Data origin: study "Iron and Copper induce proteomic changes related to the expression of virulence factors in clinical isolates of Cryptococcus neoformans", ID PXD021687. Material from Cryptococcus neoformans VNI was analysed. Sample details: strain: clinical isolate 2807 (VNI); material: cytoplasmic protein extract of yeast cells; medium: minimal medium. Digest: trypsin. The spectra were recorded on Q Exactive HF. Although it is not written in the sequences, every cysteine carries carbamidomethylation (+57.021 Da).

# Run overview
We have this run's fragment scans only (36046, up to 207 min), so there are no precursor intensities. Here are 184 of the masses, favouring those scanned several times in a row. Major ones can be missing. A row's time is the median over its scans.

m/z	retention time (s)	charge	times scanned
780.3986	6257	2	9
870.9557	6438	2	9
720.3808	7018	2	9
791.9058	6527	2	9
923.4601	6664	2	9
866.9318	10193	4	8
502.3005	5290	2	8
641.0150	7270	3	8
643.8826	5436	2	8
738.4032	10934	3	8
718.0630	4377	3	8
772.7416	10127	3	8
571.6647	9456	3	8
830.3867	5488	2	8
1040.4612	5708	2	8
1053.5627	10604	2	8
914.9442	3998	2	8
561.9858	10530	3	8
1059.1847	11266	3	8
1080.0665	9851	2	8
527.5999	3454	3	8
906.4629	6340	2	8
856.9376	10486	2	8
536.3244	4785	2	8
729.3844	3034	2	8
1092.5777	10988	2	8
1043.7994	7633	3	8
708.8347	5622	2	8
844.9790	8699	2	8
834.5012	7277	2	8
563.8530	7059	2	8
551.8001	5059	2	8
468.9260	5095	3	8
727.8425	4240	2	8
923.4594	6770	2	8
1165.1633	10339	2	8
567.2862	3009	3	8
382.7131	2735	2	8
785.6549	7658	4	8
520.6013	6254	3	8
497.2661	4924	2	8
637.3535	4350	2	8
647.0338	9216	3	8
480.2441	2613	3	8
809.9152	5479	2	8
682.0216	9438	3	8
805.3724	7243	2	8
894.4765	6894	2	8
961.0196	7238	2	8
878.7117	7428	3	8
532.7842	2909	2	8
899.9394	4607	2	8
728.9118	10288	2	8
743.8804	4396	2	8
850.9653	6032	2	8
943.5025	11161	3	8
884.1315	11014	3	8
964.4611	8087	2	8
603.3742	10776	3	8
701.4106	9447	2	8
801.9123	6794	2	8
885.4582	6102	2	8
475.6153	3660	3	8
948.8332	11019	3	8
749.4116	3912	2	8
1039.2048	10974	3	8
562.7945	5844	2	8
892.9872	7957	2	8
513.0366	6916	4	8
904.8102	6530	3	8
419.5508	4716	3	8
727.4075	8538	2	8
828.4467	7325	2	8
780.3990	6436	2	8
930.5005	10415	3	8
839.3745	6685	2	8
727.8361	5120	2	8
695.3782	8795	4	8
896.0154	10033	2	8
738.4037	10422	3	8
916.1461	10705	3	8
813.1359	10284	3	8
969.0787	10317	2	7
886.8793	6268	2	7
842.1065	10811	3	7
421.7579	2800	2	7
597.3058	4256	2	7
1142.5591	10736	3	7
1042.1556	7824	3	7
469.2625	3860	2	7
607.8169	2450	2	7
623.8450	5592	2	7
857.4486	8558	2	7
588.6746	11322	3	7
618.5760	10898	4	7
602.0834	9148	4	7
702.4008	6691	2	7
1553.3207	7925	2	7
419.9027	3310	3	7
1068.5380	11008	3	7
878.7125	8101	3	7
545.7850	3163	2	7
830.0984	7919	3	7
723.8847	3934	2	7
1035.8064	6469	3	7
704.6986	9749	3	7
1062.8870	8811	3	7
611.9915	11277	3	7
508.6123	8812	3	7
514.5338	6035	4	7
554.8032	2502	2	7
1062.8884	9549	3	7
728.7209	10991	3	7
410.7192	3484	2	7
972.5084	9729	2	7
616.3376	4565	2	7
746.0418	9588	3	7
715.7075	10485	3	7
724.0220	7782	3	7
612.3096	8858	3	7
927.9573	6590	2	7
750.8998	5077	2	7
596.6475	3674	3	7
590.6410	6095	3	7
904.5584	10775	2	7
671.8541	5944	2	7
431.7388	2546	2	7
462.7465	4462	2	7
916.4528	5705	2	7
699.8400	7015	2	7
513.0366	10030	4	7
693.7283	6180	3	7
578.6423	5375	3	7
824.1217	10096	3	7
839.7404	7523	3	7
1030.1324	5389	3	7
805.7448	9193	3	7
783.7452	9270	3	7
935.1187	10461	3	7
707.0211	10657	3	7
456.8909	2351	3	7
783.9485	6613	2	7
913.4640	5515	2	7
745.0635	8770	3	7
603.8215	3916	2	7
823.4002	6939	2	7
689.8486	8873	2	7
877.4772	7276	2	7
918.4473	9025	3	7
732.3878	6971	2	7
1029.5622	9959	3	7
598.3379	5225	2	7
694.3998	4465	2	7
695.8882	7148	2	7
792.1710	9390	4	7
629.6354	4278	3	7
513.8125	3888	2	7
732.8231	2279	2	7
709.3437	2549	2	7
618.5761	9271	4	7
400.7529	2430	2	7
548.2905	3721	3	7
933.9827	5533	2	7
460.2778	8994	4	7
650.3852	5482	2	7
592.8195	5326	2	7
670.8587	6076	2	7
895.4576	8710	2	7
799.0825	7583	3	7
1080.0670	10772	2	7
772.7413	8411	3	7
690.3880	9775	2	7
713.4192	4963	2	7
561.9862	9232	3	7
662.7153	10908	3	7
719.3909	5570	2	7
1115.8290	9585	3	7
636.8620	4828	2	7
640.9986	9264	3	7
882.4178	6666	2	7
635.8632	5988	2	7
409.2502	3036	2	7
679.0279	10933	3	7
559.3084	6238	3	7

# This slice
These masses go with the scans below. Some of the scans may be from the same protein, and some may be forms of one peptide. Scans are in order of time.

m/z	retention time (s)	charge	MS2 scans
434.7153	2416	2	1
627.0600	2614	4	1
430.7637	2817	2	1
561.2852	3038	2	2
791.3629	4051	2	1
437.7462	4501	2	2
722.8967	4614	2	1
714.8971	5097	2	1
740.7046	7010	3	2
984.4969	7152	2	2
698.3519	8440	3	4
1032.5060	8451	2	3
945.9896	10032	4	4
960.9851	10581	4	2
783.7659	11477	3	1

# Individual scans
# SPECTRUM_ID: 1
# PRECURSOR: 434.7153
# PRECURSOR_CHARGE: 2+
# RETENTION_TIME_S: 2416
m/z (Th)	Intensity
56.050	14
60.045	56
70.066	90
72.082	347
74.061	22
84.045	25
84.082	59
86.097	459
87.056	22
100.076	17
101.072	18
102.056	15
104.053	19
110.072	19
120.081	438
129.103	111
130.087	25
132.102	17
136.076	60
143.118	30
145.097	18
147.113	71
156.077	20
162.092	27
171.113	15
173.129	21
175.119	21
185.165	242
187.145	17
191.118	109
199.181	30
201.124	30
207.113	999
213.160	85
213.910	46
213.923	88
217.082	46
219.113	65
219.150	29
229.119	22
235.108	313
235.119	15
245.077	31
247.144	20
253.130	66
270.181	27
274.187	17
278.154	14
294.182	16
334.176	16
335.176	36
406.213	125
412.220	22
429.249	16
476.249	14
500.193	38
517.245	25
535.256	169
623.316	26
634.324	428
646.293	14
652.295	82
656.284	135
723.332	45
Fragment ions: [(60.045, "a1"), (72.082, "imm(V)"), (84.045, "imm(E-H2O)"), (84.082, "imm(K-NH3)"), (102.056, "imm(E)"), (104.053, "imm(M)"), (120.081, "imm(F)"), (129.103, "y1-H2O"), (130.087, "y1-NH3"), (147.113, "y1"), (201.124, "internal-VE-CO"), (207.113, "a2"), (219.150, "internal-FV-CO"), (229.119, "internal-VE"), (235.108, "b2"), (247.144, "internal-FV"), (278.154, "y2"), (334.176, "b3"), (335.176, "y3"), (406.213, "y4"), (517.245, "y5-H2O"), (535.256, "y5"), (634.324, "y6")]
Sequences that fit:
1. SFVEAGMK (confidence 99%)
Protein: Phosphoribosylformylglycinamidine synthase (CNAG_04192, J9VWG3)

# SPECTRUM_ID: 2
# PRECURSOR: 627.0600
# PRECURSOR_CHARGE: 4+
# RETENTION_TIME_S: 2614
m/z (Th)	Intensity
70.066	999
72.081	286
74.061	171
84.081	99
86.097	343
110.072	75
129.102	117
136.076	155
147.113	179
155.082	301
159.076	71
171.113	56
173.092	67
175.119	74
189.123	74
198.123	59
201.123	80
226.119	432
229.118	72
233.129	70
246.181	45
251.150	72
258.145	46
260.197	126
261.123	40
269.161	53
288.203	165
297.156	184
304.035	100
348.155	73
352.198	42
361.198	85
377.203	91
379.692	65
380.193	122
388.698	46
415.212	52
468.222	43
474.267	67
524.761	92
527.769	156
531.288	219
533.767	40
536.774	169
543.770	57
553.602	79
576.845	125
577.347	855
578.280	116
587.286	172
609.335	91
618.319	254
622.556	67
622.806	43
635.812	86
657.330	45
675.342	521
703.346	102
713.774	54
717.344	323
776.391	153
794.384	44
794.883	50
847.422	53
Fragment ions: [(70.066, "imm(P)"), (72.081, "imm(V)"), (74.061, "imm(T)"), (86.097, "imm(L/I)"), (110.072, "imm(H)"), (136.076, "imm(Y)"), (155.082, "internal-PG"), (159.076, "internal-TG"), (171.113, "internal-AV"), (173.092, "internal-TA"), (175.119, "y1"), (201.123, "a2"), (226.119, "internal-PGA"), (229.118, "b2"), (233.129, "internal-PY-CO"), (258.145, "internal-AVS"), (261.123, "internal-PY"), (288.203, "y2"), (297.156, "internal-PGAA"), (348.155, "internal-SPY"), (379.692, "y8-H2O^2"), (388.698, "y8^2"), (415.212, "y9-H2O^2"), (474.267, "y4"), (527.769, "y12-H2O^2"), (531.288, "y5"), (536.774, "y12^2"), (543.770, "b10^2"), (553.602, "b16^3"), (578.280, "b11-H2O^2"), (587.286, "b11^2"), (618.319, "y6"), (622.556, "precursor-H2O^4"), (622.806, "precursor-NH3^4"), (635.812, "b12^2"), (657.330, "y7-H2O"), (675.342, "y7"), (717.344, "b13^2"), (776.391, "y8"), (794.384, "b15^2"), (794.883, "b15^2+i"), (847.422, "y9")]
Sequences that fit:
1. VETHNHPTAVSPYPGAATGSGGEIR (confidence 99%)
Protein: Phosphoribosylformylglycinamidine synthase (CNAG_04192, J9VWG3)

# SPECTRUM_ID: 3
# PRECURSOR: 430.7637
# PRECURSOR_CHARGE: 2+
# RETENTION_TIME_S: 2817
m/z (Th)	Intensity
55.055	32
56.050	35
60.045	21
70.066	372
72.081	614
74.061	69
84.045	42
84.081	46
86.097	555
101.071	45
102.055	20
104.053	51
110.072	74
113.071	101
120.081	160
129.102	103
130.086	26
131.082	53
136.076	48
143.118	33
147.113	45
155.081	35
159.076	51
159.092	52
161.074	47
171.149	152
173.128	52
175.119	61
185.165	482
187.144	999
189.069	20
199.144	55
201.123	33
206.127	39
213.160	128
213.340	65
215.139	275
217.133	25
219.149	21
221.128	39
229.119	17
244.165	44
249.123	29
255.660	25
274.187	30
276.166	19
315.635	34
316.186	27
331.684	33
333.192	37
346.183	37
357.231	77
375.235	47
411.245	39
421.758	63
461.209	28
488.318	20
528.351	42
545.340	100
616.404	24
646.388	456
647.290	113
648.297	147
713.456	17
Fragment ions: [(72.081, "imm(V)"), (74.061, "a1"), (86.097, "imm(L/I)"), (131.082, "internal-TG-CO"), (159.076, "internal-TG"), (173.128, "internal-VT-CO"), (175.119, "y1"), (185.165, "internal-LV-CO"), (187.144, "a2"), (201.123, "internal-VT"), (213.160, "internal-LV"), (215.139, "b2"), (276.166, "y2"), (316.186, "b3"), (375.235, "y3"), (421.758, "precursor-H2O^2"), (488.318, "y4"), (545.340, "y5"), (646.388, "y6")]
Sequences that fit:
1. TITGLVTR (confidence 99%)
Protein: Phosphoribosylformylglycinamidine synthase (CNAG_04192, J9VWG3)

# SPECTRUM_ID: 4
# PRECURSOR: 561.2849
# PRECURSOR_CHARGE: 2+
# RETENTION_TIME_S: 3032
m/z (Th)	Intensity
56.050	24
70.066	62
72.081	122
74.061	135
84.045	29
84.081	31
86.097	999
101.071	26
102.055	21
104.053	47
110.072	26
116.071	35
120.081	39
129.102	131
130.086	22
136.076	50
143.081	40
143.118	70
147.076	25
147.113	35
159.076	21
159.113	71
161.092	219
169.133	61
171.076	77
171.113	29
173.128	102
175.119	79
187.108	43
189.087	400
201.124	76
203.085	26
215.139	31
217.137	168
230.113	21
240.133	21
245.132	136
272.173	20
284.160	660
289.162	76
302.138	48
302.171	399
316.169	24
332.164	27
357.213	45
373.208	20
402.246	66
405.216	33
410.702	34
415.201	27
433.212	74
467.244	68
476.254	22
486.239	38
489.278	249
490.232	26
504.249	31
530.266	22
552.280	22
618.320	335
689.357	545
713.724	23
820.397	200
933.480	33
Fragment ions: [(74.061, "a1"), (84.045, "imm(E-H2O)"), (86.097, "imm(L/I)"), (102.055, "imm(E)"), (104.053, "imm(M)"), (161.092, "a2"), (171.076, "b2-H2O"), (173.128, "internal-SL-CO"), (175.119, "y1"), (189.087, "b2"), (201.124, "internal-SL"), (203.085, "internal-MA"), (217.137, "internal-LM-CO"), (245.132, "internal-LM"), (284.160, "b3-H2O"), (289.162, "y2"), (302.171, "b3"), (316.169, "internal-LMA"), (332.164, "internal-SLM"), (402.246, "y3"), (405.216, "a4"), (410.702, "y7^2"), (415.201, "b4-H2O"), (433.212, "b4"), (467.244, "y8^2"), (476.254, "a5"), (486.239, "b5-H2O"), (489.278, "y4"), (504.249, "b5"), (552.280, "precursor-H2O^2"), (618.320, "y5"), (689.357, "y6"), (820.397, "y7"), (933.480, "y8")]
Sequences that fit:
1. TSLMAESINR (confidence 99%)
Protein: Phosphoribosylformylglycinamidine synthase (CNAG_04192, J9VWG3)

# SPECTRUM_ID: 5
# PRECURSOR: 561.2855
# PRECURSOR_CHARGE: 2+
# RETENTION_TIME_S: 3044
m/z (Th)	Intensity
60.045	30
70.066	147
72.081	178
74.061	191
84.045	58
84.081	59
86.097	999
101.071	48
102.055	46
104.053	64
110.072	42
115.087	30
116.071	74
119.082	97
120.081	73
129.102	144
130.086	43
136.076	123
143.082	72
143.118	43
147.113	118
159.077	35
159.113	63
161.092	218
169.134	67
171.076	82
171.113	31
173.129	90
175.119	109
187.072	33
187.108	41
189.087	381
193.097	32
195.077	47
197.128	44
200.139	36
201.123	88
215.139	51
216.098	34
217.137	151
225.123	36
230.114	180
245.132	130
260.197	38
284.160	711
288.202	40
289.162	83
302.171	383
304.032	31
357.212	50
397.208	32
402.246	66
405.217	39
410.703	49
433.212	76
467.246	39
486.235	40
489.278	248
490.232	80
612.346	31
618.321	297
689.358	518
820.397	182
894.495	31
The same precursor as scan 4 and at about the same time. Shared peaks include that scan's y2, y3, y4, y5, y6, y7, y7^2 and y8^2.
Fragment ions: [(60.045, "imm(S)"), (74.061, "a1"), (84.045, "imm(E-H2O)"), (86.097, "imm(L/I)"), (102.055, "imm(E)"), (104.053, "imm(M)"), (161.092, "a2"), (171.076, "b2-H2O"), (173.129, "internal-SL-CO"), (175.119, "y1"), (189.087, "b2"), (201.123, "internal-SL"), (217.137, "internal-LM-CO"), (245.132, "internal-LM"), (284.160, "b3-H2O"), (289.162, "y2"), (302.171, "b3"), (402.246, "y3"), (405.217, "a4"), (410.703, "y7^2"), (433.212, "b4"), (467.246, "y8^2"), (486.235, "b5-H2O"), (489.278, "y4"), (618.321, "y5"), (689.358, "y6"), (820.397, "y7")]
Sequences that fit:
1. TSLMAESINR (confidence 99%)
Protein: Phosphoribosylformylglycinamidine synthase (CNAG_04192, J9VWG3)

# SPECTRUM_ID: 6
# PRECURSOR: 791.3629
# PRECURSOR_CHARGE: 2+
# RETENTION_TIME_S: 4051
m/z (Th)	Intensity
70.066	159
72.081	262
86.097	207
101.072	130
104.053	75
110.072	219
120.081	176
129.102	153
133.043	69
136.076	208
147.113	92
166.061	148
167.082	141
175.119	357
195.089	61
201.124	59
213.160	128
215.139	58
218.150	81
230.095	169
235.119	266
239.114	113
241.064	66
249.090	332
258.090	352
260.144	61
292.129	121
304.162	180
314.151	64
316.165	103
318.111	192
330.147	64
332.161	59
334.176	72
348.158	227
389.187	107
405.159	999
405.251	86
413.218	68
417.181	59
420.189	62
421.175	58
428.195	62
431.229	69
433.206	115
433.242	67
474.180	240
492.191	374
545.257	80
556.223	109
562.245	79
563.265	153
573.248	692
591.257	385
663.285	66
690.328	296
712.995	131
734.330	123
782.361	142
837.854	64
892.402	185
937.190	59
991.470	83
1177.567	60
Fragment ions: [(70.066, "imm(P)"), (72.081, "imm(V)"), (120.081, "imm(F)"), (133.043, "a1"), (175.119, "y1"), (230.095, "a2"), (258.090, "b2"), (304.162, "y2"), (314.151, "internal-PFS-H2O"), (316.165, "internal-FSV-H2O"), (332.161, "internal-PFS"), (334.176, "internal-FSV"), (405.159, "b3"), (431.229, "internal-PFSV"), (433.206, "y3"), (433.242, "internal-FSVV"), (474.180, "b4-H2O"), (492.191, "b4"), (562.245, "y4"), (563.265, "a5"), (573.248, "b5-H2O"), (591.257, "b5"), (690.328, "b6"), (734.330, "y6"), (782.361, "precursor-H2O^2"), (892.402, "y8"), (991.470, "y9"), (1177.567, "y11")]
Sequences that fit:
1. CPFSVVGTATEEER (confidence 99%)
Protein: Phosphoribosylformylglycinamidine synthase (CNAG_04192, J9VWG3)

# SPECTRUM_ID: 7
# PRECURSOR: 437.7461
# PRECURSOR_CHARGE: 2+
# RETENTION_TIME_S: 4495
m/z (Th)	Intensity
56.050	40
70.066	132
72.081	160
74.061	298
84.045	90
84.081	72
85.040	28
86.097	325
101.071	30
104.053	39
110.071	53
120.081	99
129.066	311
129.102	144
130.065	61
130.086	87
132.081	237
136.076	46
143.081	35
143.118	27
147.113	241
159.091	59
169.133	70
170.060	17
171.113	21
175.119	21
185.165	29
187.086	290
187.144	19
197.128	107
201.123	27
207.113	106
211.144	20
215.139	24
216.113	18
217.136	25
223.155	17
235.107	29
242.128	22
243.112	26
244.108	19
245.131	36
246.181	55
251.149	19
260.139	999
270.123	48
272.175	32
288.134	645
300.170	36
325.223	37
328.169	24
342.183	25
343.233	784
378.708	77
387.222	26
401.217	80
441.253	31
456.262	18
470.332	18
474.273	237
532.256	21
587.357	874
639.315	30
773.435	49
Fragment ions: [(70.066, "imm(P)"), (72.081, "imm(V)"), (74.061, "a1"), (84.081, "imm(K-NH3)"), (86.097, "imm(L/I)"), (104.053, "imm(M)"), (129.102, "y1-H2O"), (130.086, "y1-NH3"), (147.113, "y1"), (159.091, "imm(W)"), (169.133, "internal-PV-CO"), (197.128, "internal-PV"), (217.136, "internal-LM-CO"), (245.131, "internal-LM"), (246.181, "y2"), (260.139, "a2"), (270.123, "b2-H2O"), (272.175, "internal-WL-CO"), (288.134, "b2"), (300.170, "internal-WL"), (325.223, "y3-H2O"), (328.169, "internal-MPV"), (342.183, "internal-LMP"), (343.233, "y3"), (378.708, "y6-NH3^2"), (387.222, "y6^2"), (401.217, "b3"), (441.253, "internal-LMPV"), (456.262, "y4-H2O"), (474.273, "y4"), (532.256, "b4"), (587.357, "y5"), (773.435, "y6")]
Sequences that fit:
1. TWLMPVK (confidence 99%)
Protein: Phosphoribosylformylglycinamidine synthase (CNAG_04192, J9VWG3)

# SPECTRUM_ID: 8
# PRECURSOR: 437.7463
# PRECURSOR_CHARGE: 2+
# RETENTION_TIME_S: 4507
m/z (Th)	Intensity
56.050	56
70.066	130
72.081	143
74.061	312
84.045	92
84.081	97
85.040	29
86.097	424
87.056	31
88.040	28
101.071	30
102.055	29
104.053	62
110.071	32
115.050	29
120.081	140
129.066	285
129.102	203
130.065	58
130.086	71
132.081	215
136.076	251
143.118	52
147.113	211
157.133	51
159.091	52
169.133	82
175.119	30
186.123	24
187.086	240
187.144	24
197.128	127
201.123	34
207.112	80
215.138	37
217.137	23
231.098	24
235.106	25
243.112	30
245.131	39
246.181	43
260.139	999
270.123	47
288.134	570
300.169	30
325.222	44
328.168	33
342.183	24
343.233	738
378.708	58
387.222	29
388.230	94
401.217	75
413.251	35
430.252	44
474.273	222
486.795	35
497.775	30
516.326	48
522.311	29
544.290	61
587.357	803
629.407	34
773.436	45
The same precursor as scan 7 and at about the same time. Recurring here: that scan's b3, y1, y2, y3, y4, y5, y6 and y6^2.
Fragment ions: [(70.066, "imm(P)"), (72.081, "imm(V)"), (74.061, "a1"), (84.081, "imm(K-NH3)"), (86.097, "imm(L/I)"), (104.053, "imm(M)"), (129.102, "y1-H2O"), (130.086, "y1-NH3"), (147.113, "y1"), (159.091, "imm(W)"), (169.133, "internal-PV-CO"), (197.128, "internal-PV"), (217.137, "internal-LM-CO"), (245.131, "internal-LM"), (246.181, "y2"), (260.139, "a2"), (270.123, "b2-H2O"), (288.134, "b2"), (300.169, "internal-WL"), (325.222, "y3-H2O"), (328.168, "internal-MPV"), (342.183, "internal-LMP"), (343.233, "y3"), (378.708, "y6-NH3^2"), (387.222, "y6^2"), (401.217, "b3"), (474.273, "y4"), (587.357, "y5"), (773.436, "y6")]
Sequences that fit:
1. TWLMPVK (confidence 99%)
Protein: Phosphoribosylformylglycinamidine synthase (CNAG_04192, J9VWG3)

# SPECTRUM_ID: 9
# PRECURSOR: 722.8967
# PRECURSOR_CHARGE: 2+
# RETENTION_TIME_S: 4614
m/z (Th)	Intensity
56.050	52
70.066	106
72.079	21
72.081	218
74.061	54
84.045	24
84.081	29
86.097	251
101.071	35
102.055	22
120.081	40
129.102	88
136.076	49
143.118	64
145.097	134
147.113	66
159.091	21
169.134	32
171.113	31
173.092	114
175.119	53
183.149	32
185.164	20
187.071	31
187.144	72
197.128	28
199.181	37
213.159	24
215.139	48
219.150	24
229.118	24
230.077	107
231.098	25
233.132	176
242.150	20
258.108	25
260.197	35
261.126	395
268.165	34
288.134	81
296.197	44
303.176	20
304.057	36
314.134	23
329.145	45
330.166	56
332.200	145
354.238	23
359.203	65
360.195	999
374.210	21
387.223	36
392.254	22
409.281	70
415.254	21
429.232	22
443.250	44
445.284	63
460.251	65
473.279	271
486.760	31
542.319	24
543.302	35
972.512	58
Fragment ions: [(70.066, "imm(P)"), (72.081, "imm(V)"), (74.061, "imm(T)"), (86.097, "imm(L/I)"), (175.119, "y1"), (185.164, "internal-LV-CO"), (187.144, "internal-IT-CO"), (197.128, "b2-CH4SO"), (213.159, "internal-LV"), (215.139, "internal-IT"), (233.132, "a2"), (261.126, "b2"), (268.165, "internal-LPG"), (296.197, "b3-CH4SO"), (329.145, "internal-PGSS"), (332.200, "a3"), (359.203, "y3"), (360.195, "b3"), (409.281, "b4-CH4SO"), (445.284, "a4"), (460.251, "y4"), (473.279, "b4"), (486.760, "y10^2"), (543.302, "y11^2"), (972.512, "y10")]
Sequences that fit:
1. M(ox)LVLPGSSAITPSR (confidence 90%)
Protein: Phosphoribosylformylglycinamidine synthase (CNAG_04192, J9VWG3)

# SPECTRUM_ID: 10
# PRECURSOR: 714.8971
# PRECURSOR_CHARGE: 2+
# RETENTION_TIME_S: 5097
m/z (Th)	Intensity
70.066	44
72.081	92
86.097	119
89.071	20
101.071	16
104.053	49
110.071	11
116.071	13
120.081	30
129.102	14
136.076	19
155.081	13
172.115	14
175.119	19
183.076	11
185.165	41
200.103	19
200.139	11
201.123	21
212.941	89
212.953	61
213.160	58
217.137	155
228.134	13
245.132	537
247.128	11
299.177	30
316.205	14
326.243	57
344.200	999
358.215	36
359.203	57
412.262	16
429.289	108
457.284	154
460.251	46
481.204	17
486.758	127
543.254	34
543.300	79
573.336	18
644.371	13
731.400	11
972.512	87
Against scan 9, the neutral mass is about 16.00 Da lighter. Shared peaks include that scan's y1, y3, y4, y10, y10^2 and y11^2. Shifted by that mass: scan 9's b2 to 245.132, b3 to 344.200, b4 to 457.284.
Fragment ions: [(70.066, "imm(P)"), (72.081, "imm(V)"), (86.097, "imm(L/I)"), (104.053, "imm(M)"), (155.081, "internal-PG"), (175.119, "y1"), (185.165, "internal-LV-CO"), (213.160, "internal-LV"), (217.137, "a2"), (245.132, "b2"), (316.205, "a3"), (326.243, "internal-LVL"), (344.200, "b3"), (359.203, "y3"), (429.289, "a4"), (457.284, "b4"), (460.251, "y4"), (486.758, "y10^2"), (543.300, "y11^2"), (573.336, "y5"), (644.371, "y6"), (731.400, "y7"), (972.512, "y10")]
Sequences that fit:
1. MLVLPGSSAITPSR (confidence 99%)
Protein: Phosphoribosylformylglycinamidine synthase (CNAG_04192, J9VWG3)

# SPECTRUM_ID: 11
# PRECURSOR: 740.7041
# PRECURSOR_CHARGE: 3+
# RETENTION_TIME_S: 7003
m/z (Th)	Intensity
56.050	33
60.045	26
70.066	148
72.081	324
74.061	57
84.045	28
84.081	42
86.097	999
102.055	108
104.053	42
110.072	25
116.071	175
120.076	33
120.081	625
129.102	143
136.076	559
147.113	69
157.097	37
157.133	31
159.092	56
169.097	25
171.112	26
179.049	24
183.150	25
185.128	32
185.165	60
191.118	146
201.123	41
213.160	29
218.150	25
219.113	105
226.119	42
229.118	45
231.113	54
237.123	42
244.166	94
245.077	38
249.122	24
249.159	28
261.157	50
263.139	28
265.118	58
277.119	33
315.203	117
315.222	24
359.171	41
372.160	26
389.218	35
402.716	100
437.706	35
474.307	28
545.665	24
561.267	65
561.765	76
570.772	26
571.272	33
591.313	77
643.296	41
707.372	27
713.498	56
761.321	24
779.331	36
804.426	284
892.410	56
Fragment ions: [(60.045, "imm(S)"), (70.066, "imm(P)"), (74.061, "y1^2"), (84.081, "imm(K-NH3)"), (86.097, "imm(L/I)"), (120.081, "imm(F)"), (129.102, "y1-H2O"), (136.076, "imm(Y)"), (147.113, "y1"), (169.097, "internal-AP"), (191.118, "internal-AF-CO"), (201.123, "internal-SL"), (219.113, "internal-AF"), (226.119, "internal-GAP"), (231.113, "internal-FT-H2O"), (237.123, "internal-TY-CO"), (244.166, "y2"), (249.122, "internal-FT"), (265.118, "internal-TY"), (315.203, "y3"), (402.716, "y8^2"), (437.706, "b8-H2O^2"), (561.267, "internal-PTYAGA"), (561.765, "b10-H2O^2"), (570.772, "b10^2"), (571.272, "b10^2+i"), (591.313, "y11^2"), (643.296, "b11-H2O^2"), (707.372, "y7"), (761.321, "b7-H2O"), (779.331, "b7"), (804.426, "y8"), (892.410, "b8")]
Sequences that fit:
1. RDAFDSSLFTYLPTYAGAPK (confidence 90%)
Protein: Phosphoribosylformylglycinamidine synthase (CNAG_04192, J9VWG3)

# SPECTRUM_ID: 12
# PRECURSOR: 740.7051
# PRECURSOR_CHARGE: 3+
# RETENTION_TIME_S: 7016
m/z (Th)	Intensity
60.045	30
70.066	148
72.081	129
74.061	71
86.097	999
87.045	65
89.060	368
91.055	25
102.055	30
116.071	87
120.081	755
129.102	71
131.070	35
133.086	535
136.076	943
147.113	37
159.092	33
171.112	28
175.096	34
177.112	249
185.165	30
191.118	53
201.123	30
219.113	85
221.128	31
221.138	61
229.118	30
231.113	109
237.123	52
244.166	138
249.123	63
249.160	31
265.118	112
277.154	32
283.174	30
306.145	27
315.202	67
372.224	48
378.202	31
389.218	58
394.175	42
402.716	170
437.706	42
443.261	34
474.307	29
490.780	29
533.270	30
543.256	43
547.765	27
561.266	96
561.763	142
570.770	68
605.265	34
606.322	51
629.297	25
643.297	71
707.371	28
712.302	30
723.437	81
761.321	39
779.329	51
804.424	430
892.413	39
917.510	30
Same precursor as scan 11 and at about the same time. Shared peaks include that scan's b10^2, y1, y1^2, y2, y3, y7, y8 and y8^2.
Fragment ions: [(60.045, "imm(S)"), (70.066, "imm(P)"), (74.061, "y1^2"), (86.097, "imm(L/I)"), (120.081, "imm(F)"), (129.102, "y1-H2O"), (136.076, "imm(Y)"), (147.113, "y1"), (191.118, "internal-AF-CO"), (201.123, "internal-SL"), (219.113, "internal-AF"), (221.128, "internal-FT-CO"), (231.113, "internal-FT-H2O"), (237.123, "internal-TY-CO"), (244.166, "y2"), (249.123, "internal-FT"), (249.160, "internal-YL-CO"), (265.118, "internal-TY"), (277.154, "internal-YL"), (315.202, "y3"), (372.224, "y4"), (378.202, "internal-TYL"), (402.716, "y8^2"), (437.706, "b8-H2O^2"), (443.261, "y5"), (561.266, "internal-PTYAGA"), (561.763, "b10-H2O^2"), (570.770, "b10^2"), (605.265, "b5"), (606.322, "y6"), (643.297, "b11-H2O^2"), (707.371, "y7"), (761.321, "b7-H2O"), (779.329, "b7"), (804.424, "y8"), (892.413, "b8"), (917.510, "y9")]
Sequences that fit:
1. RDAFDSSLFTYLPTYAGAPK (confidence 99%)
Protein: Phosphoribosylformylglycinamidine synthase (CNAG_04192, J9VWG3)

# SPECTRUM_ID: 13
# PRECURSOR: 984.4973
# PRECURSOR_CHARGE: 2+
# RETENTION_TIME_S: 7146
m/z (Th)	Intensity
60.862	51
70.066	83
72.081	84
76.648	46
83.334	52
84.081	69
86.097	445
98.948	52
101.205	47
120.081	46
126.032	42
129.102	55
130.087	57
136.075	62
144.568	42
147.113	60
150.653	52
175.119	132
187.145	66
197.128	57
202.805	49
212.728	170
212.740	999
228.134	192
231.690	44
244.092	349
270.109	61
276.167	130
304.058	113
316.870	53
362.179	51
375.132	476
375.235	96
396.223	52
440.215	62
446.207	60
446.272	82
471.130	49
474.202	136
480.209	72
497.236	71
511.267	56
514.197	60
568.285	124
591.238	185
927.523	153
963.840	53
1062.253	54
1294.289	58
Fragment ions: [(70.066, "imm(P)"), (72.081, "imm(V)"), (175.119, "y1"), (244.092, "b2"), (276.167, "y2"), (375.132, "b3"), (375.235, "y3"), (446.207, "a4"), (446.272, "y4"), (474.202, "b4"), (511.267, "internal-PWQV"), (514.197, "b5-NH3"), (927.523, "y9")]
Sequences that fit:
1. DQMVGPWQVPVADVAVTR (confidence 90%)
Protein: Phosphoribosylformylglycinamidine synthase (CNAG_04192, J9VWG3)

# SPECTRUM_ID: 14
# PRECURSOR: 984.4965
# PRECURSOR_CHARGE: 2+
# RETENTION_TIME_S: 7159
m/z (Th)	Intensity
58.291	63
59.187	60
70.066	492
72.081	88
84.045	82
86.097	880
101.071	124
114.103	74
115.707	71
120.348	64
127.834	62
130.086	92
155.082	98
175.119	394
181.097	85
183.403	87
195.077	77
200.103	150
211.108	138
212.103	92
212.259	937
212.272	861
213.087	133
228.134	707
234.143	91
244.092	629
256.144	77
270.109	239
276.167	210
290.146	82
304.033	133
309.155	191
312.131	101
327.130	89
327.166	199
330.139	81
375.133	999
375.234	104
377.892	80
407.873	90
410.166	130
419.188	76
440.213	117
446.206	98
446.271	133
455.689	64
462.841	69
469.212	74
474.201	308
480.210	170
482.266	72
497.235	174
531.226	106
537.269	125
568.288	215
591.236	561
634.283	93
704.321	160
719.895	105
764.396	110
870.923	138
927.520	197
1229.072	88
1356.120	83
Same precursor as scan 13 and at about the same time. The peaks in common include that scan's b2, b3, b4, y1, y2, y3, y4 and y9.
Fragment ions: [(70.066, "imm(P)"), (72.081, "imm(V)"), (84.045, "imm(Q-NH3)"), (101.071, "imm(Q)"), (175.119, "y1"), (244.092, "b2"), (276.167, "y2"), (375.133, "b3"), (375.234, "y3"), (446.206, "a4"), (446.271, "y4"), (474.201, "b4"), (531.226, "b5"), (927.520, "y9")]
Sequences that fit:
1. DQMVGPWQVPVADVAVTR (confidence 90%)
Protein: Phosphoribosylformylglycinamidine synthase (CNAG_04192, J9VWG3)

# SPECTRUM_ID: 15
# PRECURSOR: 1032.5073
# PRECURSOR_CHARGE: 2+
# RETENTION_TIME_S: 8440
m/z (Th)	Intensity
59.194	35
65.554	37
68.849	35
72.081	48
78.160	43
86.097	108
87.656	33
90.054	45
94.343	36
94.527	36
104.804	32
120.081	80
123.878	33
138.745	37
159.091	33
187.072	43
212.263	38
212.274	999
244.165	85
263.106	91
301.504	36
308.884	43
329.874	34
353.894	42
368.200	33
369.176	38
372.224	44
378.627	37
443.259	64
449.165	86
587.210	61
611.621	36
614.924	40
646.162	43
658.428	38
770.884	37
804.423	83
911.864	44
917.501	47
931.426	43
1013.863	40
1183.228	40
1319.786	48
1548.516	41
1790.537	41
Relative to scan 12, this peptide measures about 156.09 Da lighter. The peaks in common include scan 12's y2, y4, y5, y8 and y9. Shifted by that mass: scan 12's b5 to 449.165 (b4 here).
Fragment ions: [(86.097, "imm(L/I)"), (120.081, "imm(F)"), (187.072, "b2"), (244.165, "y2"), (372.224, "y4"), (443.259, "y5"), (449.165, "b4"), (804.423, "y8"), (917.501, "y9")]
Sequences that fit:
1. DAFDSSLFTYLPTYAGAPK (confidence 90%)
Protein: Phosphoribosylformylglycinamidine synthase (CNAG_04192, J9VWG3)

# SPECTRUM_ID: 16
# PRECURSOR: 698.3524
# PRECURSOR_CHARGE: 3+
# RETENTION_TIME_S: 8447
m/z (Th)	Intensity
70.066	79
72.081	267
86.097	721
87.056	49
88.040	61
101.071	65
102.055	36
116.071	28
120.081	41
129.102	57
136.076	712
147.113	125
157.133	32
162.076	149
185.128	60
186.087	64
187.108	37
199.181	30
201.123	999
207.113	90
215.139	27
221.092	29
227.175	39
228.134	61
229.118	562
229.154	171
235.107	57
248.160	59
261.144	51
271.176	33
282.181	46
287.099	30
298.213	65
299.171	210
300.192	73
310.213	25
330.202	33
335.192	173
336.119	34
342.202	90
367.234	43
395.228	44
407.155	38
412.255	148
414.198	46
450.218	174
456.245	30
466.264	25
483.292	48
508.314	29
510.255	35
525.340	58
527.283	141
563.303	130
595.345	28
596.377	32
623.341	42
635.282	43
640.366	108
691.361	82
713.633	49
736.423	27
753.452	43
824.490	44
Fragment ions: [(86.097, "imm(L/I)"), (87.056, "imm(N)"), (88.040, "a1"), (101.071, "imm(Q)"), (102.055, "imm(E)"), (116.071, "y2-NH3^2"), (129.102, "y1-H2O"), (136.076, "imm(Y)"), (147.113, "y1"), (157.133, "internal-AL-CO"), (185.128, "internal-AL"), (186.087, "internal-NA"), (199.181, "internal-IL-CO"), (201.123, "a2"), (207.113, "internal-AY-CO"), (221.092, "internal-YG"), (227.175, "internal-IL"), (228.134, "internal-LN"), (229.118, "b2"), (235.107, "internal-AY"), (248.160, "y2"), (287.099, "internal-GDN"), (298.213, "internal-ALL"), (299.171, "internal-LNA"), (335.192, "y3"), (336.119, "internal-YGD"), (342.202, "b3"), (407.155, "internal-AYGD"), (412.255, "internal-ILNA"), (450.218, "y4"), (456.245, "b4"), (510.255, "b5-NH3"), (527.283, "b5"), (563.303, "y5"), (623.341, "b6-NH3"), (635.282, "y11^2"), (640.366, "b6"), (691.361, "y6"), (736.423, "b7-NH3"), (753.452, "b7"), (824.490, "b8")]
Sequences that fit:
1. DILNALLAYGDNEQLDSTK (confidence 99%)
Protein: Phosphoribosylformylglycinamidine synthase (CNAG_04192, J9VWG3)

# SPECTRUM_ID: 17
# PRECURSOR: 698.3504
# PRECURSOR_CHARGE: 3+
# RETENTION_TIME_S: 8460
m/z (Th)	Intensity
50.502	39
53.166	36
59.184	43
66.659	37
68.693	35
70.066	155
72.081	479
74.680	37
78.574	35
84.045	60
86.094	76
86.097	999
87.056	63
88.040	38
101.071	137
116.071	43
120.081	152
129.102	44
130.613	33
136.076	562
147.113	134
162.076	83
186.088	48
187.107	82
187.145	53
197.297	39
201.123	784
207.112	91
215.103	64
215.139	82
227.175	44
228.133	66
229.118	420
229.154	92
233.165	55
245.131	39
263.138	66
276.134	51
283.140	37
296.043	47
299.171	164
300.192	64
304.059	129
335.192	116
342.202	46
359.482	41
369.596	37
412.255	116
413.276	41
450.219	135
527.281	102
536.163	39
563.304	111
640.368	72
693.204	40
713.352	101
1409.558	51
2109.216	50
Same precursor as scan 16 and at about the same time. Recurring here: that scan's b2, b3, b5, b6, y1, y3, y4 and y5.
Fragment ions: [(84.045, "imm(E-H2O)"), (86.097, "imm(L/I)"), (87.056, "imm(N)"), (88.040, "a1"), (101.071, "imm(Q)"), (116.071, "y2-NH3^2"), (129.102, "y1-H2O"), (136.076, "imm(Y)"), (147.113, "y1"), (186.088, "internal-NA"), (201.123, "a2"), (227.175, "internal-IL"), (228.133, "internal-LN"), (229.118, "b2"), (299.171, "internal-LNA"), (335.192, "y3"), (342.202, "b3"), (412.255, "internal-ILNA"), (450.219, "y4"), (527.281, "b5"), (563.304, "y5"), (640.368, "b6")]
Sequences that fit:
1. DILNALLAYGDNEQLDSTK (confidence 90%)
Protein: Phosphoribosylformylglycinamidine synthase (CNAG_04192, J9VWG3)

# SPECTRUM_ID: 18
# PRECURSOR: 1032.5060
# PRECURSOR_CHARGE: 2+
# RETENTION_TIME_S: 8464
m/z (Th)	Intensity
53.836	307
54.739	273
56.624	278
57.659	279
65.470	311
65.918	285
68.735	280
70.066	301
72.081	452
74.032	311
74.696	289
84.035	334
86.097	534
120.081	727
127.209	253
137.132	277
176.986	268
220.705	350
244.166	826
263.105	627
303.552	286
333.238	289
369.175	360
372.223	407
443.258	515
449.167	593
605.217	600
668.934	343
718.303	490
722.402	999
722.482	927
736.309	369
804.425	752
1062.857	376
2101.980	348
Same precursor as scan 15 and at about the same time. Shared peaks include that scan's b4, y2, y4, y5 and y8.
Fragment ions: [(70.066, "imm(P)"), (86.097, "imm(L/I)"), (120.081, "imm(F)"), (244.166, "y2"), (263.105, "internal-FD"), (372.223, "y4"), (443.258, "y5"), (449.167, "b4"), (605.217, "b6-H2O"), (718.303, "b7-H2O"), (736.309, "b7"), (804.425, "y8")]
Sequences that fit:
1. DAFDSSLFTYLPTYAGAPK (confidence 90%)
Protein: Phosphoribosylformylglycinamidine synthase (CNAG_04192, J9VWG3)

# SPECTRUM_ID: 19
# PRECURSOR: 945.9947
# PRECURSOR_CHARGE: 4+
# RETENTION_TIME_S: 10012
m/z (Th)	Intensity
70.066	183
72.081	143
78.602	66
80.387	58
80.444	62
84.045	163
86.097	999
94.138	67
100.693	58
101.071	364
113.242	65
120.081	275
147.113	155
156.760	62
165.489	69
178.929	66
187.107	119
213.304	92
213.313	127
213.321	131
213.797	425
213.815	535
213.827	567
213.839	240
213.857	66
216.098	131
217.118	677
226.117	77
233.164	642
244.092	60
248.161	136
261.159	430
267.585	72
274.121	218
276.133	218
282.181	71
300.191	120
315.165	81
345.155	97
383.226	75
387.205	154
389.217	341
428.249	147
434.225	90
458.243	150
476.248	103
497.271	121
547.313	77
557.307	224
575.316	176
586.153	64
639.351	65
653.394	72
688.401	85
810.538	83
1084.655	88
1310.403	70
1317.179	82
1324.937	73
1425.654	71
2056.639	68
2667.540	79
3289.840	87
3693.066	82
Fragment ions: [(70.066, "imm(P)"), (72.081, "imm(V)"), (84.045, "imm(E-H2O)"), (86.097, "imm(L/I)"), (101.071, "imm(Q)"), (120.081, "imm(F)"), (147.113, "y1"), (233.164, "a2"), (248.161, "y2"), (261.159, "b2"), (282.181, "internal-SVI-H2O"), (300.191, "internal-SVI"), (315.165, "internal-QSV"), (389.217, "b3"), (428.249, "internal-QSVI"), (434.225, "y4"), (458.243, "b4-H2O"), (476.248, "b4"), (547.313, "y5"), (557.307, "b5-H2O"), (575.316, "b5"), (688.401, "b6")]
Sequences that fit:
1. LFQSVIPSITSVDAVHLHFVNPTSDEAESLLADTK (confidence 90%)
Protein: Phosphoribosylformylglycinamidine synthase (CNAG_04192, J9VWG3)

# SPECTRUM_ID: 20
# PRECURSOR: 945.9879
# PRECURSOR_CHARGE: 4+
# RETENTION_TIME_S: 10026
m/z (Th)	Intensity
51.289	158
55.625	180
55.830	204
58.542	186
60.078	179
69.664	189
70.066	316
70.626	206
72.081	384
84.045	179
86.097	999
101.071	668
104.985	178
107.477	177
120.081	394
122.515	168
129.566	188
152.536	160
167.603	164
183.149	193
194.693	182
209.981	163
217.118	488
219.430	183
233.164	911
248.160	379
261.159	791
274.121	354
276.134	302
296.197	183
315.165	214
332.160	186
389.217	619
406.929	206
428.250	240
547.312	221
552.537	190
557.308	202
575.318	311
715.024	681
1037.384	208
Same precursor as scan 19 and at about the same time. Recurring here: scan 19's b2, b3, b5, y2 and y5.
Fragment ions: [(70.066, "imm(P)"), (72.081, "imm(V)"), (84.045, "imm(E-H2O)"), (86.097, "imm(L/I)"), (101.071, "imm(Q)"), (120.081, "imm(F)"), (233.164, "a2"), (248.160, "y2"), (261.159, "b2"), (276.134, "internal-FQ"), (315.165, "internal-QSV"), (389.217, "b3"), (428.250, "internal-QSVI"), (547.312, "y5"), (557.308, "b5-H2O"), (575.318, "b5")]
Sequences that fit:
1. LFQSVIPSITSVDAVHLHFVNPTSDEAESLLADTK (confidence 60%)
Protein: Phosphoribosylformylglycinamidine synthase (CNAG_04192, J9VWG3), if the peptide is right

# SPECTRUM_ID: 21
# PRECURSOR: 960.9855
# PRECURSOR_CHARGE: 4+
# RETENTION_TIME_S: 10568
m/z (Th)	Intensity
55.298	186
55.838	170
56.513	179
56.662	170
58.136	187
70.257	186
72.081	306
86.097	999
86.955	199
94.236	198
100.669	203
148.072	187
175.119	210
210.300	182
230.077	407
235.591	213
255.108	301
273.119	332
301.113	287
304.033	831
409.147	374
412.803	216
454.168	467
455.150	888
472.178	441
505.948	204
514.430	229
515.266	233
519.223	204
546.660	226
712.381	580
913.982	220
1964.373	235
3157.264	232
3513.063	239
Fragment ions: [(72.081, "imm(V)"), (86.097, "imm(L/I)"), (175.119, "y1"), (230.077, "b3"), (273.119, "a4"), (301.113, "b4"), (454.168, "b6-H2O"), (455.150, "b6-NH3"), (472.178, "b6")]
Sequences that fit:
1. GDGAGNPIESIHDVGAGGLSNALPELVHDSGLGAVFEIR (confidence 60%)
Protein: Phosphoribosylformylglycinamidine synthase (CNAG_04192, J9VWG3), if the peptide is right

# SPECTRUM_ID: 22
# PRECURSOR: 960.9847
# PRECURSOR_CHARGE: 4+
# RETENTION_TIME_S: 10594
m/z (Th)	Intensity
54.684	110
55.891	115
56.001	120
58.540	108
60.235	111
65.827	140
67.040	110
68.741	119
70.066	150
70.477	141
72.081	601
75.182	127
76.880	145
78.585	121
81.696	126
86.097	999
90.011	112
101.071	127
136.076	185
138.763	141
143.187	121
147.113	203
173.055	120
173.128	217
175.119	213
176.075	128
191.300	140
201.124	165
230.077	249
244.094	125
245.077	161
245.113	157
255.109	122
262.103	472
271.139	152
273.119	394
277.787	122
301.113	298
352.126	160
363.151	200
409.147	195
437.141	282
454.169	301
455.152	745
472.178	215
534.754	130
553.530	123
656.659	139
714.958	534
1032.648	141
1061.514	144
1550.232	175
Fragment ions: [(70.066, "imm(P)"), (72.081, "imm(V)"), (86.097, "imm(L/I)"), (173.055, "b2"), (175.119, "y1"), (230.077, "b3"), (244.094, "internal-DGA"), (273.119, "a4"), (301.113, "b4"), (454.169, "b6-H2O"), (455.152, "b6-NH3"), (472.178, "b6")]
Sequences that fit:
1. GDGAGNPIESIHDVGAGGLSNALPELVHDSGLGAVFEIR (confidence 60%)
Protein: Phosphoribosylformylglycinamidine synthase (CNAG_04192, J9VWG3), if the peptide is right

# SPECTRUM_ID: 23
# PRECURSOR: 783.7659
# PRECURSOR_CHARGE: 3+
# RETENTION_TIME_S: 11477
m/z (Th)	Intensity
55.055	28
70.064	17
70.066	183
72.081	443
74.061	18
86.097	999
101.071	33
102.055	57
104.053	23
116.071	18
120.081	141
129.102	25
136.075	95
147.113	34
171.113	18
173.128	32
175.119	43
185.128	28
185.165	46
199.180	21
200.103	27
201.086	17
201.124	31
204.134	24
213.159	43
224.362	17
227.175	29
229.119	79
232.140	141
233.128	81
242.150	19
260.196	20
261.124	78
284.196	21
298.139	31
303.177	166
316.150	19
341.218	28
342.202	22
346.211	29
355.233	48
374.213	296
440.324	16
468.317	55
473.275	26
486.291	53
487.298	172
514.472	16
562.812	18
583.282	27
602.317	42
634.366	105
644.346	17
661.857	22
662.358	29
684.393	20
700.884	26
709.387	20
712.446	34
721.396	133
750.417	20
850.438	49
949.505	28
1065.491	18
Fragment ions: [(70.066, "imm(P)"), (72.081, "imm(V)"), (74.061, "imm(T)"), (86.097, "imm(L/I)"), (102.055, "imm(E)"), (120.081, "imm(F)"), (136.075, "imm(Y)"), (171.113, "b2"), (173.128, "internal-LS-CO"), (175.119, "y1"), (185.128, "internal-LA"), (185.165, "internal-LV-CO"), (200.103, "internal-AAG"), (201.124, "internal-LS"), (213.159, "internal-LV"), (229.119, "internal-VE"), (232.140, "y2"), (233.128, "internal-PY-CO"), (242.150, "internal-GLA"), (261.124, "internal-PY"), (284.196, "b3"), (298.139, "internal-VES-H2O"), (303.177, "y3"), (316.150, "internal-VES"), (342.202, "internal-LVE"), (355.233, "b4"), (374.213, "y4"), (440.324, "a5"), (468.317, "b5"), (473.275, "internal-PYLV"), (487.298, "y5"), (602.317, "internal-PYLVE"), (634.366, "y6"), (661.857, "y12^2"), (662.358, "y12^2+i"), (684.393, "b7"), (709.387, "y13-H2O^2"), (721.396, "y7"), (850.438, "y8"), (949.505, "y9")]
Sequences that fit:
1. LGLALSETEIPYLVESFLAAGR (confidence 90%)
Protein: Phosphoribosylformylglycinamidine synthase (CNAG_04192, J9VWG3)

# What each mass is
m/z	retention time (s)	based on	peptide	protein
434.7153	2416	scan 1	SFVEAGMK	Phosphoribosylformylglycinamidine synthase (J9VWG3)
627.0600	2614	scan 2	VETHNHPTAVSPYPGAATGSGGEIR	Phosphoribosylformylglycinamidine synthase (J9VWG3)
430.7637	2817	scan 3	TITGLVTR	Phosphoribosylformylglycinamidine synthase (J9VWG3)
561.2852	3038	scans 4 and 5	TSLMAESINR	Phosphoribosylformylglycinamidine synthase (J9VWG3)
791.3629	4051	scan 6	CPFSVVGTATEEER	Phosphoribosylformylglycinamidine synthase (J9VWG3)
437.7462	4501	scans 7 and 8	TWLMPVK	Phosphoribosylformylglycinamidine synthase (J9VWG3)
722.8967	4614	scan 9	M(ox)LVLPGSSAITPSR	Phosphoribosylformylglycinamidine synthase (J9VWG3)
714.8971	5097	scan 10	MLVLPGSSAITPSR	Phosphoribosylformylglycinamidine synthase (J9VWG3)
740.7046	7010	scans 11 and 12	RDAFDSSLFTYLPTYAGAPK	Phosphoribosylformylglycinamidine synthase (J9VWG3)
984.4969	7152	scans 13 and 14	DQMVGPWQVPVADVAVTR	Phosphoribosylformylglycinamidine synthase (J9VWG3)
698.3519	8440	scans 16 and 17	DILNALLAYGDNEQLDSTK	Phosphoribosylformylglycinamidine synthase (J9VWG3)
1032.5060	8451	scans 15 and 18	DAFDSSLFTYLPTYAGAPK	Phosphoribosylformylglycinamidine synthase (J9VWG3)
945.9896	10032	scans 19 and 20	LFQSVIPSITSVDAVHLHFVNPTSDEAESLLADTK	Phosphoribosylformylglycinamidine synthase (J9VWG3)
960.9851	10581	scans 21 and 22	GDGAGNPIESIHDVGAGGLSNALPELVHDSGLGAVFEIR (uncertain)	Phosphoribosylformylglycinamidine synthase (J9VWG3), if the peptide is right
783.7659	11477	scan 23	LGLALSETEIPYLVESFLAAGR	Phosphoribosylformylglycinamidine synthase (J9VWG3)

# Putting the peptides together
- Scans 1, 2, 3, 4, 5, 6, 7, 8, 9, 10, 11, 12, 13, 14, 15, 16, 17, 18, 19 and 23: 13 peptides of Phosphoribosylformylglycinamidine synthase (CNAG_04192, J9VWG3). These scans cover residues 1-14, 21-55, 60-86, 201-222, 318-342, 416-422, 600-613, 651-680 and 700-725 of its 1355 residues. Scans 20, 21 and 22 may belong here too.